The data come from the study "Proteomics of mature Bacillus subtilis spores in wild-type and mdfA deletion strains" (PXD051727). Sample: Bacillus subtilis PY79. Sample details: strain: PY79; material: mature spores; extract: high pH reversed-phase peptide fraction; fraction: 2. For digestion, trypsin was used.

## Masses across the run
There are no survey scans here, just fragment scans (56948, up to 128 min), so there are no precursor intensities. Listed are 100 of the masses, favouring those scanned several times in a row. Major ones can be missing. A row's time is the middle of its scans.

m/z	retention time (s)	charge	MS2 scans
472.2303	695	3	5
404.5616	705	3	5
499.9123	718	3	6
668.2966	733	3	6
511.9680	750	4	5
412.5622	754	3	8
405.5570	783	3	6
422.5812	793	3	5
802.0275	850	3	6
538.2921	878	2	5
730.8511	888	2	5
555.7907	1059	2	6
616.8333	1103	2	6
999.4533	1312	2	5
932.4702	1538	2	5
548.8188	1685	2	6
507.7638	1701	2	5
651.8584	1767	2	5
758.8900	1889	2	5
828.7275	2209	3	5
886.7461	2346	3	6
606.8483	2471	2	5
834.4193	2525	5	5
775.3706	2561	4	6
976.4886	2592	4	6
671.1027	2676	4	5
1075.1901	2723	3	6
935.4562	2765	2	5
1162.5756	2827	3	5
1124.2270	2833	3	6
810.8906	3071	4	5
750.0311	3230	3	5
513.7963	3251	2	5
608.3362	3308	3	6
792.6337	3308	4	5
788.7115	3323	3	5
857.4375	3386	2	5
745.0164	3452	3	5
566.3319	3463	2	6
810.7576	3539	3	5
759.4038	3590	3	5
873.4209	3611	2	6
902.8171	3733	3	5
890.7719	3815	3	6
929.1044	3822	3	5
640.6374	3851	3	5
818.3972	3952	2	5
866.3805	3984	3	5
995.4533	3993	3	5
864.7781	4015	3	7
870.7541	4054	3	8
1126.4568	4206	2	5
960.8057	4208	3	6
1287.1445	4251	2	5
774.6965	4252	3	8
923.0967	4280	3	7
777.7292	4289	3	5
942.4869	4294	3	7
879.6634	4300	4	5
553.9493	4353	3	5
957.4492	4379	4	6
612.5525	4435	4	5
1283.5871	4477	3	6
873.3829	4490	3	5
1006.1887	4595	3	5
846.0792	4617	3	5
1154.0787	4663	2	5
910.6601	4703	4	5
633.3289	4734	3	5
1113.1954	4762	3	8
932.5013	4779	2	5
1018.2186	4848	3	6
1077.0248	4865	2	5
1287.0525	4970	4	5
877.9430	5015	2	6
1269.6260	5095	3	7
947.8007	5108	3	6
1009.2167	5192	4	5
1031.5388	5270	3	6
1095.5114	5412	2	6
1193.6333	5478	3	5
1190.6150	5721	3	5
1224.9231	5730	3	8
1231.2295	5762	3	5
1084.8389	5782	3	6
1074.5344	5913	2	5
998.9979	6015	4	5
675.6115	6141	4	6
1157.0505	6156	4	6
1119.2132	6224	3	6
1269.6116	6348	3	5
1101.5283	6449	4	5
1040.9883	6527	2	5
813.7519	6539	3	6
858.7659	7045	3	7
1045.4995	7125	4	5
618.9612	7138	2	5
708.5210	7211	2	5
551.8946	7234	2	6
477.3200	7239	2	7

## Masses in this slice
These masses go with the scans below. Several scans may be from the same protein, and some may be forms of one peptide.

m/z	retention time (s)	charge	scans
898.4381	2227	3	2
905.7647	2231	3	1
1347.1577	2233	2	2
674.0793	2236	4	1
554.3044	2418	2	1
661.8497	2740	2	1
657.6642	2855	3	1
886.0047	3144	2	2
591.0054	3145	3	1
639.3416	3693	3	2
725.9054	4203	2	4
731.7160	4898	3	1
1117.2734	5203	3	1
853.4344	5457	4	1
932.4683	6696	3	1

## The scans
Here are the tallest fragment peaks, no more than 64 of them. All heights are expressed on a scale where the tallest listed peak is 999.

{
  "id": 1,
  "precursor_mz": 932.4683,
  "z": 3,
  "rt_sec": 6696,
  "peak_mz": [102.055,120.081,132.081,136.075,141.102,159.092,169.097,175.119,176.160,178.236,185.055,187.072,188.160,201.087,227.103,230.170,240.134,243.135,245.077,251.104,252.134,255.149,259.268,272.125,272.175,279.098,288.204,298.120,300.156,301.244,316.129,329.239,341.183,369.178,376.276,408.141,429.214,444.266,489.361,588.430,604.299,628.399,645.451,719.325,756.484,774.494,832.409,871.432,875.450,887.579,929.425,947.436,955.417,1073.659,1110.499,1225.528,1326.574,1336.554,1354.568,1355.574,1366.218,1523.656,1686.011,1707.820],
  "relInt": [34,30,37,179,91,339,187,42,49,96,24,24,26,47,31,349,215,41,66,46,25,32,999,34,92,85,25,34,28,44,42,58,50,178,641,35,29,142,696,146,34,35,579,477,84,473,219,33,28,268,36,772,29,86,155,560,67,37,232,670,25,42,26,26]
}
Peptide: (+229.16)-VDC(+57.02)DLDYDEPAAEWLEGVLK(+229.16) [0.99]
Identified fragments: y1 +K(+229.16) (376.28), y2 +L (489.36), y3 +V (588.43), y4 +G (645.45), y5 +E (774.49), y6 +L (887.58), y7 +W (1073.66), b1 +(+229.16)-V (329.24), b2 +D (444.27), b3 +C(+57.02) (604.30), b4 +D (719.33), b5 +L (832.41), b6 +D (947.44), b7 +Y (1110.50), b8 +D (1225.53), b9 +E (1354.57), y5-H2O (756.48), b6-H2O (929.43), b9-H2O (1336.55), a1 (301.24), a9 (1326.57), internal PA-CO (141.10), internal PA (169.10), internal EG (187.07), internal AE (201.09), internal EP (227.10), internal PAA (240.13), internal LE (243.14), internal DE (245.08), internal DY-CO (251.10), internal AAE (272.13), internal DY (279.10), internal EW-H2O (298.12), internal LEG (300.16), internal EW (316.13), internal EPAA (369.18), internal YDE (408.14), internal EWL (429.21), imm E (102.06), imm Y (136.08), imm W (159.09), tag ion (230.17)

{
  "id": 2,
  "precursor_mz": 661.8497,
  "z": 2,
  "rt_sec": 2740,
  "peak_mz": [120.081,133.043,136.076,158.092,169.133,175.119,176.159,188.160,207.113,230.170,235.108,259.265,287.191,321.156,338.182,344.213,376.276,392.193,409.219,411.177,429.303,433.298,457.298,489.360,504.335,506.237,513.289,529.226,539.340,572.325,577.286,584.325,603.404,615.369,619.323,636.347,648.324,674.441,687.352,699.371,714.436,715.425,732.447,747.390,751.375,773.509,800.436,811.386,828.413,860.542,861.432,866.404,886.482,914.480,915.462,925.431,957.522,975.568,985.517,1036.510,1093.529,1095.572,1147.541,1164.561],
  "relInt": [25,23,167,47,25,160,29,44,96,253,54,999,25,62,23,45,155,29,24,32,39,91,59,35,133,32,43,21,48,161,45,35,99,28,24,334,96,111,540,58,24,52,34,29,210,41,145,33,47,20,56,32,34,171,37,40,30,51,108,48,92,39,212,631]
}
Peptide: (+229.16)-GGIDDLNAYR [0.99]
Identified fragments: y1 +R (175.12), y2 +Y (338.18), y3 +A (409.22), y5 +LN (636.35), y6 +D (751.38), y7 +D (866.40), y9 +GI (1036.51), b1 +(+229.16)-G (287.19), b2 +G (344.21), b3 +I (457.30), b4 +D (572.33), b5 +D (687.35), b6 +L (800.44), b7 +N (914.48), b8 +A (985.52), y1-NH3 (158.09), y2-NH3 (321.16), y3-NH3 (392.19), y4-NH3 (506.24), y5-NH3 (619.32), a3 (429.30), a7 (886.48), a8 (957.52), imm Y (136.08), tag ion (230.17)

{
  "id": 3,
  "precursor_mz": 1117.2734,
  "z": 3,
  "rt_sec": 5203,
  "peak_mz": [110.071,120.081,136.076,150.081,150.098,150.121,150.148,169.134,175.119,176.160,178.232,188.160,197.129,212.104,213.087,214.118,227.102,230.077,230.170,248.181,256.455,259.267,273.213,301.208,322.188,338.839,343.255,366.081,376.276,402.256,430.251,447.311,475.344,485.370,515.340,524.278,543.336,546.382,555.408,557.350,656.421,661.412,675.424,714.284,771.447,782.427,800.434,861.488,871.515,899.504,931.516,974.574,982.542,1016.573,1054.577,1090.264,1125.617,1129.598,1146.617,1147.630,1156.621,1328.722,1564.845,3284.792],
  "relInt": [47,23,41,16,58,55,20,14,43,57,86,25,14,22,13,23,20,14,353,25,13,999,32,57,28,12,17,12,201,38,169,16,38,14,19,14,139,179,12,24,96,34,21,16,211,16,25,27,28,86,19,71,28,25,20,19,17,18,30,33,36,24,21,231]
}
Peptide: (+229.16)-AELLDQM(+15.99)AAEGIEVEK(+229.16)GDLAEDAVK(+229.16) via the M+2 peak [0.99]
Identified fragments: y1 +K(+229.16) (376.28), y2 +V (475.34), y3 +A (546.38), y4 +D (661.41), y6 +AE (861.49), y7 +L (974.57), y9 +GD (1146.62), b1 +(+229.16)-A (301.21), b2 +E (430.25), b3 +L (543.34), b4 +L (656.42), b5 +D (771.45), b6 +Q (899.50), y9-NH3 (1129.60), b7-CH4SO (982.54), a1 (273.21), a2 (402.26), a3 (515.34), a6 (871.52), tag ion (230.17), y9 iso1 (1147.63)

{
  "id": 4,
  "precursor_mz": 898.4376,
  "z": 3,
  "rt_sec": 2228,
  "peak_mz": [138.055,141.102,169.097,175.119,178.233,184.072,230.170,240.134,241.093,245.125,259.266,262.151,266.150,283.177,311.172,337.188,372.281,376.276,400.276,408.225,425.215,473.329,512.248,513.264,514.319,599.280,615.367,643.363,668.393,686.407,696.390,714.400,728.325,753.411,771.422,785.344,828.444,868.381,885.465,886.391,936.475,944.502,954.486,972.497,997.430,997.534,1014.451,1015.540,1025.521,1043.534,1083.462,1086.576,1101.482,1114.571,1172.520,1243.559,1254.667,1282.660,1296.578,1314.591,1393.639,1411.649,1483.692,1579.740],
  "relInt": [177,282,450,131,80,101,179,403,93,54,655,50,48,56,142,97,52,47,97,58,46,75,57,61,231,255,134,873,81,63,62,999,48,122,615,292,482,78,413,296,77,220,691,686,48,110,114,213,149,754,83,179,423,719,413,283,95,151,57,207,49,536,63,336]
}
Peptide: (+229.16)-GLNEAGGGSAAPAPAAASQTGESSYSR [0.99]
Identified fragments: y1 +R (175.12), y2 +S (262.15), y3 +Y (425.22), y4 +S (512.25), y5 +S (599.28), y6 +E (728.33), y7 +G (785.34), y8 +T (886.39), y9 +Q (1014.45), y10 +S (1101.48), y11 +A (1172.52), y12 +A (1243.56), y13 +A (1314.59), y14 +P (1411.65), y16 +PA (1579.74), b2 +(+229.16)-GL (400.28), b3 +N (514.32), b4 +E (643.36), b5 +A (714.40), b6 +G (771.42), b7 +G (828.44), b8 +G (885.47), b9 +S (972.50), b10 +A (1043.53), b11 +A (1114.57), b13 +PA (1282.66), y2-NH3 (245.13), y8-H2O (868.38), y9-NH3 (997.43), y10-H2O (1083.46), y13-H2O (1296.58), y14-H2O (1393.64), b5-H2O (696.39), b6-H2O (753.41), b9-H2O (954.49), b10-H2O (1025.52), a2 (372.28), a4 (615.37), a5 (686.41), a9 (944.50), a10 (1015.54), a11 (1086.58), a13 (1254.67), internal AP-CO (141.10), internal AP (169.10), internal AAP (240.13), internal PAP (266.15), internal AAPA (311.17), internal APAP (337.19), internal PAPAA (408.23), tag ion (230.17)

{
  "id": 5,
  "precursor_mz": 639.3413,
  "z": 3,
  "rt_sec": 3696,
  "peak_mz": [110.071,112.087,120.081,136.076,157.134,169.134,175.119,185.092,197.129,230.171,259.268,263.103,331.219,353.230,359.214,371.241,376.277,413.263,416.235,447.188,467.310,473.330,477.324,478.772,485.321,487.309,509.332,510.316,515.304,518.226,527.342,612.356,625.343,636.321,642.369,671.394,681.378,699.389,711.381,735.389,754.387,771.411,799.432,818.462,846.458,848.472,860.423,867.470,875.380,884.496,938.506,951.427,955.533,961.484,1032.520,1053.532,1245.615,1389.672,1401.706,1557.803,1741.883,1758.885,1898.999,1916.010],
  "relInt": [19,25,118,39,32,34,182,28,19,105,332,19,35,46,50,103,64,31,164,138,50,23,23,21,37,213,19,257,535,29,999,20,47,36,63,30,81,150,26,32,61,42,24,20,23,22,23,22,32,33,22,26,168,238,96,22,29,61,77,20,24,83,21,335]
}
Peptide: (+229.16)-EGVPSFDAIEDPVRR [0.99]
Identified fragments: y1 +R (175.12), y2 +R (331.22), y4 +PV (527.34), y5 +D (642.37), y6 +E (771.41), y7 +I (884.50), y8 +A (955.53), y12 (1401.71), y14 +GV (1557.80), b1 +(+229.16)-E (359.21), b2 +G (416.24), b3 +V (515.30), b4 +P (612.36), b5 +S (699.39), b6 +F (846.46), b7 +D (961.48), b8 +A (1032.52), b11 +IED (1389.67), b14 +PVR (1741.88), y3-NH3 (413.26), y4-H2O (509.33), y4-NH3 (510.32), y5-NH3 (625.34), y6-NH3 (754.39), y7-NH3 (867.47), y8-NH3 (938.51), y9-NH3 (1053.53), b5-H2O (681.38), a3 (487.31), a5 (671.39), a6 (818.46), parent (1916.01), internal VP-CO (169.13), internal PS (185.09), internal VP (197.13), internal FD (263.10), internal PVR (353.23), internal PSFD (447.19), internal PSFDA (518.23), imm R-NH3 (112.09), imm F (120.08), tag ion (230.17)

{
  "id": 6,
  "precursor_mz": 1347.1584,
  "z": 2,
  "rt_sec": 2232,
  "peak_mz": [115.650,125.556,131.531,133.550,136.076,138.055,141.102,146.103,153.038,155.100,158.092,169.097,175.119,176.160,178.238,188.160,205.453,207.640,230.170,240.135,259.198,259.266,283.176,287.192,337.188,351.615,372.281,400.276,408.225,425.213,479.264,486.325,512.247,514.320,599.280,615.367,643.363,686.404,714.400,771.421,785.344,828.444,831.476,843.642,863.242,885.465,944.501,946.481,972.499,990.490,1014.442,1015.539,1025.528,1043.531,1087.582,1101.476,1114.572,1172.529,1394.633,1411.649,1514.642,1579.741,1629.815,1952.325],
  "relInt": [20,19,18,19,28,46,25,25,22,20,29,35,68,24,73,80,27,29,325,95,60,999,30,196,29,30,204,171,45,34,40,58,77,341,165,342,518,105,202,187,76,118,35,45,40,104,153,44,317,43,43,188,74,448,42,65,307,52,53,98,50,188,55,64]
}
Same neutral mass as scan 4, in a different charge state and at about the same time. Recurring here: that scan's y4, y5, y7, y9, y10, y11, y14 and y16.
Peptide: (+229.16)-GLNEAGGGSAAPAPAAASQTGESSYSR [0.99]
Identified fragments: y1 +R (175.12), y3 +YS (425.21), y4 +S (512.25), y5 +S (599.28), y7 +GE (785.34), y9 +QT (1014.44), y10 +S (1101.48), y11 +A (1172.53), y14 +PAA (1411.65), y16 +PA (1579.74), b1 +(+229.16)-G (287.19), b2 +L (400.28), b3 +N (514.32), b4 +E (643.36), b5 +A (714.40), b6 +G (771.42), b7 +G (828.44), b8 +G (885.47), b9 +S (972.50), b10 +A (1043.53), b11 +A (1114.57), y1-NH3 (158.09), y14-NH3 (1394.63), b10-H2O (1025.53), a1 (259.20), a2 (372.28), a3 (486.33), a4 (615.37), a5 (686.40), a9 (944.50), a10 (1015.54), internal AP-CO (141.10), internal AP (169.10), internal AAP (240.14), internal APAP (337.19), internal PAPAA (408.23), internal PAPAAA (479.26), imm Y (136.08), tag ion (230.17)

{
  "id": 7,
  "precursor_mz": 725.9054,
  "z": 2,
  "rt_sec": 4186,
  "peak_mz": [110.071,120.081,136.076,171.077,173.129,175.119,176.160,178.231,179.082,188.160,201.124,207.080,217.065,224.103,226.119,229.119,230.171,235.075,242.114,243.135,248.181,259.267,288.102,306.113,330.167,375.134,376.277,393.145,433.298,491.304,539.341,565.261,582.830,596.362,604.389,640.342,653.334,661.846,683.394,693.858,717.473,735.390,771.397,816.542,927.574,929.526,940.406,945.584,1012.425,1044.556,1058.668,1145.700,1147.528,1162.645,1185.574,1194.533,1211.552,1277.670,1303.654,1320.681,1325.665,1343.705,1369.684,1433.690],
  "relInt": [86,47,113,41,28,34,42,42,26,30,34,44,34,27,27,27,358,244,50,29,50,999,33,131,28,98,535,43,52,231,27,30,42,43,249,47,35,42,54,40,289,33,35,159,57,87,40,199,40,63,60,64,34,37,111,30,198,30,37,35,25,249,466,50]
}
Peptide: M(+15.99)SASIEVLLDK(+229.16) [0.99]
Identified fragments: y1 +K(+229.16) (376.28), y2 +D (491.30), y3 +L (604.39), y4 +L (717.47), y5 +V (816.54), y6 +E (945.58), y7 +I (1058.67), y8 +S (1145.70), b2 +M(+15.99)S (235.08), b3 +A (306.11), b4 +S (393.15), y6-H2O (927.57), b2-CH4SO (171.08), b2-H2O (217.07), b3-CH4SO (242.11), b3-H2O (288.10), b4-H2O (375.13), a2 (207.08), internal SIE (330.17), tag ion (230.17)

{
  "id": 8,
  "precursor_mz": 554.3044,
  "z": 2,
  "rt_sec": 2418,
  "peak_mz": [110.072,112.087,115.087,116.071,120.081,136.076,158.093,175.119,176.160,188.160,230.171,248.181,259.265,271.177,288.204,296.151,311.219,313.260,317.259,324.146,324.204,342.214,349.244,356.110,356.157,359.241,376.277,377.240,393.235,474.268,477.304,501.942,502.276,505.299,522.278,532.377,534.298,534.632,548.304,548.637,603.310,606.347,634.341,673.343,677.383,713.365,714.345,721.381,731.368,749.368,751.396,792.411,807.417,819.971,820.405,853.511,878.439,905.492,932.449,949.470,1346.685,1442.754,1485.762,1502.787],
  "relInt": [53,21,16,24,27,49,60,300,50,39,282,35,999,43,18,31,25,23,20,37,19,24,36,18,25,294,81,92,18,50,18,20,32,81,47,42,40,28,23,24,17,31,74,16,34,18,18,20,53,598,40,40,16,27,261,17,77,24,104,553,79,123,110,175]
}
Peptide: (+229.16)-FQEDALR [0.99]
Identified fragments: y1 +R (175.12), y2 +L (288.20), y3 +A (359.24), y4 +D (474.27), y5 +E (603.31), y6 +Q (731.37), b1 +(+229.16)-F (377.24), b2 +Q (505.30), b3 +E (634.34), b4 +D (749.37), b5 +A (820.41), y1-NH3 (158.09), y2-NH3 (271.18), y3-NH3 (342.21), y6-H2O (713.37), y6-NH3 (714.35), a1 (349.24), a2 (477.30), a3 (606.35), a5 (792.41), imm R-NH3 (112.09), imm F (120.08), tag ion (230.17)

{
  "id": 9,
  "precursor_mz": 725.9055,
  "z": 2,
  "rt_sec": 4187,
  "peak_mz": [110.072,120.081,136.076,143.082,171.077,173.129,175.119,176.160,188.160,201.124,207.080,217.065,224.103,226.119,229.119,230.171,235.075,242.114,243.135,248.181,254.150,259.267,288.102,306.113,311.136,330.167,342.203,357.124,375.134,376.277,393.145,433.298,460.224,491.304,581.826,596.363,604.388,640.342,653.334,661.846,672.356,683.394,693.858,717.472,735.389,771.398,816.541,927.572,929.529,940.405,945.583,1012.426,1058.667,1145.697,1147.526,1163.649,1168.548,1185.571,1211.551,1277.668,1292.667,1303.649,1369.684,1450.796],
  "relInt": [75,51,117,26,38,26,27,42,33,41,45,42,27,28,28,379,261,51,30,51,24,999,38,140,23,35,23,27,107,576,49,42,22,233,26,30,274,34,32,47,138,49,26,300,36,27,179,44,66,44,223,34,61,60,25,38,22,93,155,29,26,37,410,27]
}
Same precursor as scan 7 and at about the same time. Recurring here: that scan's y1, y2, y3, y4, y5, y6, y7 and y8.
Peptide: M(+15.99)SASIEVLLDK(+229.16) [0.99]
Identified fragments: y1 +K(+229.16) (376.28), y2 +D (491.30), y3 +L (604.39), y4 +L (717.47), y5 +V (816.54), y6 +E (945.58), y7 +I (1058.67), y8 +S (1145.70), b2 +M(+15.99)S (235.08), b3 +A (306.11), b4 +S (393.15), y6-H2O (927.57), b2-CH4SO (171.08), b2-H2O (217.07), b3-CH4SO (242.11), b3-H2O (288.10), b4-H2O (375.13), a2 (207.08), internal SI-CO (173.13), internal SI (201.12), internal EV (229.12), internal IE (243.14), internal SIE (330.17), internal IEV (342.20), tag ion (230.17)

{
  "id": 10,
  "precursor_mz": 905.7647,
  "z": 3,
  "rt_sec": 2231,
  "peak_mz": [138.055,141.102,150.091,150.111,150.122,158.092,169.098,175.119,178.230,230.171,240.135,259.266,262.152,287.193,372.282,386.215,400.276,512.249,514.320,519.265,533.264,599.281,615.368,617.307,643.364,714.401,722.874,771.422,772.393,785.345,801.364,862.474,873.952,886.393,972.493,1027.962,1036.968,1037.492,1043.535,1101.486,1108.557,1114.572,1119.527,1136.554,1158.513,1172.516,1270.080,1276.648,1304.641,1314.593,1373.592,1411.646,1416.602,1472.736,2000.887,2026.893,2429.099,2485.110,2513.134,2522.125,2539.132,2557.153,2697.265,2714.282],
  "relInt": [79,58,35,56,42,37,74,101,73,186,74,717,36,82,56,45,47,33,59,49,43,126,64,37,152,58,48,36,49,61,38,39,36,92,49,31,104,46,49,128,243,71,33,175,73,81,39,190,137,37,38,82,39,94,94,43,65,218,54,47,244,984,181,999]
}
Peptide: no reliable match

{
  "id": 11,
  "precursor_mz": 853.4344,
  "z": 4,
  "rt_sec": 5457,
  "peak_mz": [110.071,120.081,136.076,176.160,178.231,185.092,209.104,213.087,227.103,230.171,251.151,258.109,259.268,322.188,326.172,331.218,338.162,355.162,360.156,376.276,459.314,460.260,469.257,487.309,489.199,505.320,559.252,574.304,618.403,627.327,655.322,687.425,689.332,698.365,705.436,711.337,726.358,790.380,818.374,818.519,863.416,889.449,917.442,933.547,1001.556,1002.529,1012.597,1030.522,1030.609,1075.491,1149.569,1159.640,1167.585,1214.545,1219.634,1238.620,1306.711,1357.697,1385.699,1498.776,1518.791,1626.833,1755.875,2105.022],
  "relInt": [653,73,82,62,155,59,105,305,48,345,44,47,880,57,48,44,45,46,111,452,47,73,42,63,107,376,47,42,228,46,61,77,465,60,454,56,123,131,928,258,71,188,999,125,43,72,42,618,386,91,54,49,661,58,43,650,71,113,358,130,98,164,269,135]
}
Peptide: (+229.16)-TENDEVIHAFIQEHPDFEPDLSLEK(+229.16) [0.99]
Identified fragments: y1 +K(+229.16) (376.28), y2 +E (505.32), y3 +L (618.40), y4 +S (705.44), y5 +L (818.52), y6 +D (933.55), y7 +P (1030.61), y8 +E (1159.64), y9 +F (1306.71), y11 +PD (1518.79), b1 +(+229.16)-T (331.22), b2 +E (460.26), b3 +N (574.30), b4 +D (689.33), b5 +E (818.37), b6 +V (917.44), b7 +I (1030.52), b8 +H (1167.59), b9 +A (1238.62), b10 +F (1385.70), b11 +I (1498.78), b12 +Q (1626.83), b13 +E (1755.88), b16 +HPD (2105.02), y2-H2O (487.31), y4-H2O (687.43), y7-H2O (1012.60), b8-H2O (1149.57), a5 (790.38), a6 (889.45), a7 (1002.53), a10 (1357.70), internal PD-CO (185.09), internal HA (209.10), internal PD (213.09), internal EP (227.10), internal IH (251.15), internal QE (258.11), internal IHA (322.19), internal PDL (326.17), internal PDF (360.16), internal IHAF (469.26), internal PDFE (489.20), imm H (110.07), imm F (120.08), tag ion (230.17)

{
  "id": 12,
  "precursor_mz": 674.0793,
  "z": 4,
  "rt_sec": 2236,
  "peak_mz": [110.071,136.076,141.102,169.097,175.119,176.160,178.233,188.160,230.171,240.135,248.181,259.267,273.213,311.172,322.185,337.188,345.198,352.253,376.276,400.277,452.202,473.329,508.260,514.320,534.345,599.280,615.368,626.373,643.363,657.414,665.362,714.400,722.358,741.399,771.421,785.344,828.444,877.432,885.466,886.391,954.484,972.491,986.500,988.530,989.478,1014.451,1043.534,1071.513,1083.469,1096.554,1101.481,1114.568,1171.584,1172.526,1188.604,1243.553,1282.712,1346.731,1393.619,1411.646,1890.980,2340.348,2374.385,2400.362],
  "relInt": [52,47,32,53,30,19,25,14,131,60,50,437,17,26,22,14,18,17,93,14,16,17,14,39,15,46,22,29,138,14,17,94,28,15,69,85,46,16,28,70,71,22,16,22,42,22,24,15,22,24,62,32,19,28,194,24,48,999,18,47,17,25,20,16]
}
The same neutral mass as scan 4, in a different charge state and at about the same time. The peaks in common include that scan's y5, y7, y8, y9, y10, y11, y12 and y14.
Peptide: (+229.16)-GLNEAGGGSAAPAPAAASQTGESSYSR [0.99]
Identified fragments: y1 +R (175.12), y5 (599.28), y7 +GE (785.34), y8 +T (886.39), y9 +Q (1014.45), y10 +S (1101.48), y11 +A (1172.53), y12 +A (1243.55), y14 +PA (1411.65), b2 +(+229.16)-GL (400.28), b3 +N (514.32), b4 +E (643.36), b5 +A (714.40), b6 +G (771.42), b7 +G (828.44), b8 +G (885.47), b9 +S (972.49), b10 +A (1043.53), b11 +A (1114.57), y10-H2O (1083.47), b9-H2O (954.48), b11-H2O (1096.55), a4 (615.37), internal AAP (240.14), internal AAPA (311.17), internal APAP (337.19), imm Y (136.08), tag ion (230.17)

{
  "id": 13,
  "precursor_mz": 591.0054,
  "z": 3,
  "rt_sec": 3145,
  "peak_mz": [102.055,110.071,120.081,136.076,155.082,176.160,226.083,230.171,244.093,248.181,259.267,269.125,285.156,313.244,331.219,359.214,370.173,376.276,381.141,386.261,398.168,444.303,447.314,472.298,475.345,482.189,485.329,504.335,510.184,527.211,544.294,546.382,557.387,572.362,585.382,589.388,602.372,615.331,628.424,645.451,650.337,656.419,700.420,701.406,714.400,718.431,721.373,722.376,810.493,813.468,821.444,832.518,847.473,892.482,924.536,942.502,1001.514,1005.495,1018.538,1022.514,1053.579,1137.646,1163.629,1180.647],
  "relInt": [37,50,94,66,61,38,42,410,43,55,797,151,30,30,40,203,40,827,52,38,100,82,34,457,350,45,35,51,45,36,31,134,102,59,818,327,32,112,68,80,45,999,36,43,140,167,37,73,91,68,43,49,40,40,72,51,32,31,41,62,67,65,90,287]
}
Peptide: (+229.16)-ELLAPGNEENVK(+229.16) [0.99]
Identified fragments: y1 +K(+229.16) (376.28), y2 +V (475.35), y3 +N (589.39), y4 +E (718.43), y5 +E (847.47), y7 +GN (1018.54), b1 +(+229.16)-E (359.21), b2 +L (472.30), b3 +L (585.38), b4 +A (656.42), b6 +PG (810.49), b7 +N (924.54), b8 +E (1053.58), y3-NH3 (572.36), y4-H2O (700.42), y4-NH3 (701.41), y7-NH3 (1001.51), a1 (331.22), a2 (444.30), a3 (557.39), a4 (628.42), internal PG (155.08), internal NE-H2O (226.08), internal NE (244.09), internal PGN (269.13), internal PGNE (398.17), internal PGNEE (527.21), imm E (102.06), tag ion (230.17)

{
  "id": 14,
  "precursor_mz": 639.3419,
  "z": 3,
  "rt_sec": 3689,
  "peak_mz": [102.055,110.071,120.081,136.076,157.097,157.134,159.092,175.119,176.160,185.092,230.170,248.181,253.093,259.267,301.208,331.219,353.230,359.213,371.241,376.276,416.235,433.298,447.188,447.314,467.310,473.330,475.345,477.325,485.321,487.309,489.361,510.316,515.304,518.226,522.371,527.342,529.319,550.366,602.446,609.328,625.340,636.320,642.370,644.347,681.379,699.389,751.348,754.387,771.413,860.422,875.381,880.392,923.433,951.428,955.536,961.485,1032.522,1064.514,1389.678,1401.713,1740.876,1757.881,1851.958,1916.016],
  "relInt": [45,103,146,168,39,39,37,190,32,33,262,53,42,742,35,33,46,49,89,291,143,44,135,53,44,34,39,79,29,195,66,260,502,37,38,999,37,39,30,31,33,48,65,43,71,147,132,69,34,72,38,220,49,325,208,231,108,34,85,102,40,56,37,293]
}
Same precursor as scan 5 and at about the same time. The peaks in common include scan 5's b11, y1, y2, y4, y5, y6, y8 and y12.
Peptide: (+229.16)-EGVPSFDAIEDPVRR [0.99]
Identified fragments: y1 +R (175.12), y2 +R (331.22), y4 +PV (527.34), y5 +D (642.37), y6 +E (771.41), y8 +AI (955.54), y12 (1401.71), b1 +(+229.16)-E (359.21), b2 +G (416.24), b3 +V (515.30), b5 +PS (699.39), b7 +FD (961.49), b8 +A (1032.52), b11 +IED (1389.68), y4-NH3 (510.32), y5-NH3 (625.34), y6-NH3 (754.39), b5-H2O (681.38), a3 (487.31), parent (1916.02), internal GV (157.10), internal PS (185.09), internal PVR (353.23), internal PSFD (447.19), internal PSFDA (518.23), imm E (102.06), imm F (120.08), tag ion (230.17)

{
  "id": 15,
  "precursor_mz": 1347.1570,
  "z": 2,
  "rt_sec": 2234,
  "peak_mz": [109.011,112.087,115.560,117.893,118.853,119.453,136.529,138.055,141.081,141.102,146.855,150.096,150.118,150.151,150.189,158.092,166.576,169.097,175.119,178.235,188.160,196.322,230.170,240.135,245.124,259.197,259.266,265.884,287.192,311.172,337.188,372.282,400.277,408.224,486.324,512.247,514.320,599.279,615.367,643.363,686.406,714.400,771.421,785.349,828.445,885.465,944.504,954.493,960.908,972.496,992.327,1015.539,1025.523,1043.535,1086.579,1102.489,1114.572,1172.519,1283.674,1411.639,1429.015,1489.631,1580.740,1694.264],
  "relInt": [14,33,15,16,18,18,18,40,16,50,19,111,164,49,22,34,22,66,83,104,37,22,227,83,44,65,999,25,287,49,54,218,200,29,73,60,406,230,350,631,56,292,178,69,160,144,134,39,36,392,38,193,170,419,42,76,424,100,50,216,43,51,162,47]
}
The same precursor as scan 6 and at about the same time. Shared peaks include that scan's b10, b11, y1, y4, y5, y7, y11 and y14.
Peptide: (+229.16)-GLNEAGGGSAAPAPAAASQTGESSYSR [0.99]
Identified fragments: y1 +R (175.12), y4 +SYS (512.25), y5 +S (599.28), y7 +GE (785.35), y11 (1172.52), y14 +PAA (1411.64), b1 +(+229.16)-G (287.19), b2 +L (400.28), b3 +N (514.32), b4 +E (643.36), b5 +A (714.40), b6 +G (771.42), b7 +G (828.45), b8 +G (885.47), b9 +S (972.50), b10 +A (1043.54), b11 +A (1114.57), y1-NH3 (158.09), y2-NH3 (245.12), b9-H2O (954.49), b10-H2O (1025.52), a1 (259.20), a2 (372.28), a3 (486.32), a4 (615.37), a5 (686.41), a9 (944.50), a10 (1015.54), a11 (1086.58), internal AP-CO (141.10), internal AP (169.10), internal AAP (240.14), internal AAPA (311.17), internal APAP (337.19), internal PAPAA (408.22), imm R-NH3 (112.09), tag ion (230.17)

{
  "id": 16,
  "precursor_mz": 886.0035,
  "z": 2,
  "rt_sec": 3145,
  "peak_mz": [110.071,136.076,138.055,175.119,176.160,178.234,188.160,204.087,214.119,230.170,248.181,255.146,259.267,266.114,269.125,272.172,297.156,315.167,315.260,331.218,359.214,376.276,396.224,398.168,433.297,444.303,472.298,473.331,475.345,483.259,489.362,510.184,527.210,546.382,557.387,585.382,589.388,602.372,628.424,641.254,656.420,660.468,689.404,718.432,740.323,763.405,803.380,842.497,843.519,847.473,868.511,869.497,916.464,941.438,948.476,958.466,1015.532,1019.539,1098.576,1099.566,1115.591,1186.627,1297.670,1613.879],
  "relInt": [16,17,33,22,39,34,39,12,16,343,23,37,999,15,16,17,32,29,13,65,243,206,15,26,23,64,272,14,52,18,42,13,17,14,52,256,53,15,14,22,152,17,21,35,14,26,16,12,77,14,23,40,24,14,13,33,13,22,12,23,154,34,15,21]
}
Same neutral mass as scan 13, at another charge and at about the same time. The peaks in common include that scan's b2, b3, b4, y1, y2, y3, y4 and y5.
Peptide: (+229.16)-ELLAPGNEENVK(+229.16) [0.99]
Identified fragments: y1 +K(+229.16) (376.28), y2 +V (475.35), y3 +N (589.39), y4 +E (718.43), y5 +E (847.47), y8 +PGN (1115.59), y9 +A (1186.63), b1 +(+229.16)-E (359.21), b2 +L (472.30), b3 +L (585.38), b4 +A (656.42), a1 (331.22), a2 (444.30), a3 (557.39), a4 (628.42), internal NV (214.12), internal PGN (269.13), internal PGNE (398.17), internal PGNEE (527.21), internal PGNEEN (641.25), tag ion (230.17)

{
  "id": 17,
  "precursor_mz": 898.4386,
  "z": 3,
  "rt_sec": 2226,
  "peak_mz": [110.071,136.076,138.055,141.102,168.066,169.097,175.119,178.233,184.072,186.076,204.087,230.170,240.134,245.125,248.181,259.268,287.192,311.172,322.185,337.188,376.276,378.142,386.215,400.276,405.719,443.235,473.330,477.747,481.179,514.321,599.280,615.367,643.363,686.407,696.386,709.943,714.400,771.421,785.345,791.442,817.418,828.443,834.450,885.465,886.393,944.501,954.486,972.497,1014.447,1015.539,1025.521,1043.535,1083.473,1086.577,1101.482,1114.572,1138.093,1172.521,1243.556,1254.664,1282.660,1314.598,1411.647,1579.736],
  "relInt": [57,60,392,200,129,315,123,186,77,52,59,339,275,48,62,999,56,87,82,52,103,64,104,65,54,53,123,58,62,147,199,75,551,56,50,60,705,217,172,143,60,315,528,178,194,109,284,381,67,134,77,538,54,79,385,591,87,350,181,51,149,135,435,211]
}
The same precursor as scan 4 and at about the same time. Recurring here: that scan's y8, y9, y10, y11, y12, y13, y14 and y16.
Peptide: (+229.16)-GLNEAGGGSAAPAPAAASQTGESSYSR [0.99]
Identified fragments: y1 +R (175.12), y5 (599.28), y7 +GE (785.35), y8 +T (886.39), y9 +Q (1014.45), y10 +S (1101.48), y11 +A (1172.52), y12 +A (1243.56), y13 +A (1314.60), y14 +P (1411.65), y16 +PA (1579.74), b1 +(+229.16)-G (287.19), b2 +L (400.28), b3 +N (514.32), b4 +E (643.36), b5 +A (714.40), b6 +G (771.42), b7 +G (828.44), b8 +G (885.47), b9 +S (972.50), b10 +A (1043.54), b11 +A (1114.57), b13 +PA (1282.66), y2-NH3 (245.13), y10-H2O (1083.47), b5-H2O (696.39), b9-H2O (954.49), b10-H2O (1025.52), a4 (615.37), a5 (686.41), a9 (944.50), a10 (1015.54), a11 (1086.58), a13 (1254.66), internal AP-CO (141.10), internal AP (169.10), internal AAP (240.13), internal AAPA (311.17), internal APAP (337.19), imm Y (136.08), tag ion (230.17)

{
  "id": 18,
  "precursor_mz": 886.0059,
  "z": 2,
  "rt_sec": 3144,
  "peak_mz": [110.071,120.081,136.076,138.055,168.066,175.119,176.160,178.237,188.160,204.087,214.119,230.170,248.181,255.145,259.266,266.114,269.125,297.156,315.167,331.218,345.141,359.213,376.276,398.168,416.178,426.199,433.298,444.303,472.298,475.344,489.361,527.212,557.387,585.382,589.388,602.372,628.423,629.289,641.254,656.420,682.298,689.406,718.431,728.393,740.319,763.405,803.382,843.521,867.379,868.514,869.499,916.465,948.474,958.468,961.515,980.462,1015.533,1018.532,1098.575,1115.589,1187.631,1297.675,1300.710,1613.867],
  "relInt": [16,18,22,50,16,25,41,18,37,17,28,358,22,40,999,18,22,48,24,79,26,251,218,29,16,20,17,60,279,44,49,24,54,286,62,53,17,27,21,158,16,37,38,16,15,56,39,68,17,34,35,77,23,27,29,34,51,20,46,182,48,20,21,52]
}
Same neutral mass as scan 13, at another charge and at about the same time. The peaks in common include scan 13's b2, b3, b4, y1, y2, y3, y4 and y7.
Peptide: (+229.16)-ELLAPGNEENVK(+229.16) [0.99]
Identified fragments: y1 +K(+229.16) (376.28), y2 +V (475.34), y3 +N (589.39), y4 +E (718.43), y6 +NE (961.52), y7 +G (1018.53), y8 +P (1115.59), b1 +(+229.16)-E (359.21), b2 +L (472.30), b3 +L (585.38), b4 +A (656.42), a1 (331.22), a2 (444.30), a3 (557.39), a4 (628.42), internal PGN (269.13), internal PGNE (398.17), internal PGNEE (527.21), internal PGNEEN (641.25), tag ion (230.17)

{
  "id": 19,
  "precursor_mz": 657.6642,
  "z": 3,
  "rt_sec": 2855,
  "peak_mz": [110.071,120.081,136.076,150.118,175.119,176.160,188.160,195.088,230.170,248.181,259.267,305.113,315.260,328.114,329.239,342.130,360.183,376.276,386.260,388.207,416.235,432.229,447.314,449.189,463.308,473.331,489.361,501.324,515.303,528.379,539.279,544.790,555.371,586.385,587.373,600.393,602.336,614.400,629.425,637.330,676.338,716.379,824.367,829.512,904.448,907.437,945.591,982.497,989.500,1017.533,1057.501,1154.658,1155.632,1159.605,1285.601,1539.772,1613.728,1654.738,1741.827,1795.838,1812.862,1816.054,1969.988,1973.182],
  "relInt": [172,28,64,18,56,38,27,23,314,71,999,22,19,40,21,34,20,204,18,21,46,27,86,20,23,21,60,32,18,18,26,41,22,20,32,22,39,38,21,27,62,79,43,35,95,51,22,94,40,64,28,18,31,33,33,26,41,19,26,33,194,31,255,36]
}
Peptide: no peptide assigned

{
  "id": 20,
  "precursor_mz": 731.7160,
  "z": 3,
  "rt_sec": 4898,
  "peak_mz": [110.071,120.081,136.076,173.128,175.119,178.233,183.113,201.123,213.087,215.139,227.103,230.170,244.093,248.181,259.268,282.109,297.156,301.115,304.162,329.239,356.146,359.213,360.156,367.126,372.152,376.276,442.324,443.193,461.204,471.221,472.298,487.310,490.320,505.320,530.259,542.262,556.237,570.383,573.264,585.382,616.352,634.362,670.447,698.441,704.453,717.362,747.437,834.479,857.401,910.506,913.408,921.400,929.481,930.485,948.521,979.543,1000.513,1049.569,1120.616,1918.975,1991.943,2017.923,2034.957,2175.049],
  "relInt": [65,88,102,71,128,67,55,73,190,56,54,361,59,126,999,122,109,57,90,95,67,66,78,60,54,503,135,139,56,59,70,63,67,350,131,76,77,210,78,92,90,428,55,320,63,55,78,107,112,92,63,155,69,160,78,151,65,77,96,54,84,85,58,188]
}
Peptide: (+229.16)-EM(+15.99)NWDPEEIVTLNK(+229.16) via the M+1 peak [0.70]; alternatively (+229.16)-EMNW(+15.99)DPEEIVTLNK(+229.16) via the M+1 peak [0.05]; alternatively other [0.25]
Identified fragments (top candidate): y1 +K(+229.16) (376.28), y2 +N (490.32), y4 +TL (704.45), b1 +(+229.16)-E (359.21), b5 (921.40), b5-CH4SO (857.40), tag ion (230.17)

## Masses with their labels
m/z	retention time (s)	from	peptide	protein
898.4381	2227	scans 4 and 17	(+229.16)-GLNEAGGGSAAPAPAAASQTGESSYSR	cysJ
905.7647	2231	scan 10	unknown	-
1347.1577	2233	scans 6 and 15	(+229.16)-GLNEAGGGSAAPAPAAASQTGESSYSR	cysJ
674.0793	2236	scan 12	(+229.16)-GLNEAGGGSAAPAPAAASQTGESSYSR	cysJ
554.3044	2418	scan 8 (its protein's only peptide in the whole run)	(+229.16)-FQEDALR	cca (rests on one peptide)
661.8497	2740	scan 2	(+229.16)-GGIDDLNAYR	yabG
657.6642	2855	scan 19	unknown	-
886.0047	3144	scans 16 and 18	(+229.16)-ELLAPGNEENVK(+229.16)	cysJ
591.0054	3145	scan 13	(+229.16)-ELLAPGNEENVK(+229.16)	cysJ
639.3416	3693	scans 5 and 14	(+229.16)-EGVPSFDAIEDPVRR	rsmB
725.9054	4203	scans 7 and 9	M(+15.99)SASIEVLLDK(+229.16)	yabG
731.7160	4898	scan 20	(+229.16)-EM(+15.99)NWDPEEIVTLNK(+229.16) via the M+1 peak (uncertain)	cysJ, if the peptide is right
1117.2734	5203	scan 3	(+229.16)-AELLDQM(+15.99)AAEGIEVEK(+229.16)GDLAEDAVK(+229.16) via the M+2 peak	rsmB
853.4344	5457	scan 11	(+229.16)-TENDEVIHAFIQEHPDFEPDLSLEK(+229.16)	rsmB
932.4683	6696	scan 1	(+229.16)-VDC(+57.02)DLDYDEPAAEWLEGVLK(+229.16)	cysJ

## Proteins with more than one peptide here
- Scans 1, 4, 6, 12, 13, 15, 16, 17 and 18: 3 peptides of Sulfite reductase [NADPH] flavoprotein alpha-component (cysJ, O32214). These scans cover residues 188-234 and 346-357 of its 605 residues. Scan 20 may belong here too.
- Scans 2, 7 and 9: 2 peptides of Sporulation-specific protease YabG (yabG, P37548). These scans cover residues 145-155 and 174-183 of its 290 residues.
- Scans 3, 5, 11 and 14: 3 peptides of Probable ribosomal RNA small subunit methyltransferase B (rsmB, P94464). These scans cover residues 129-143, 192-216 and 387-411 of its 447 residues.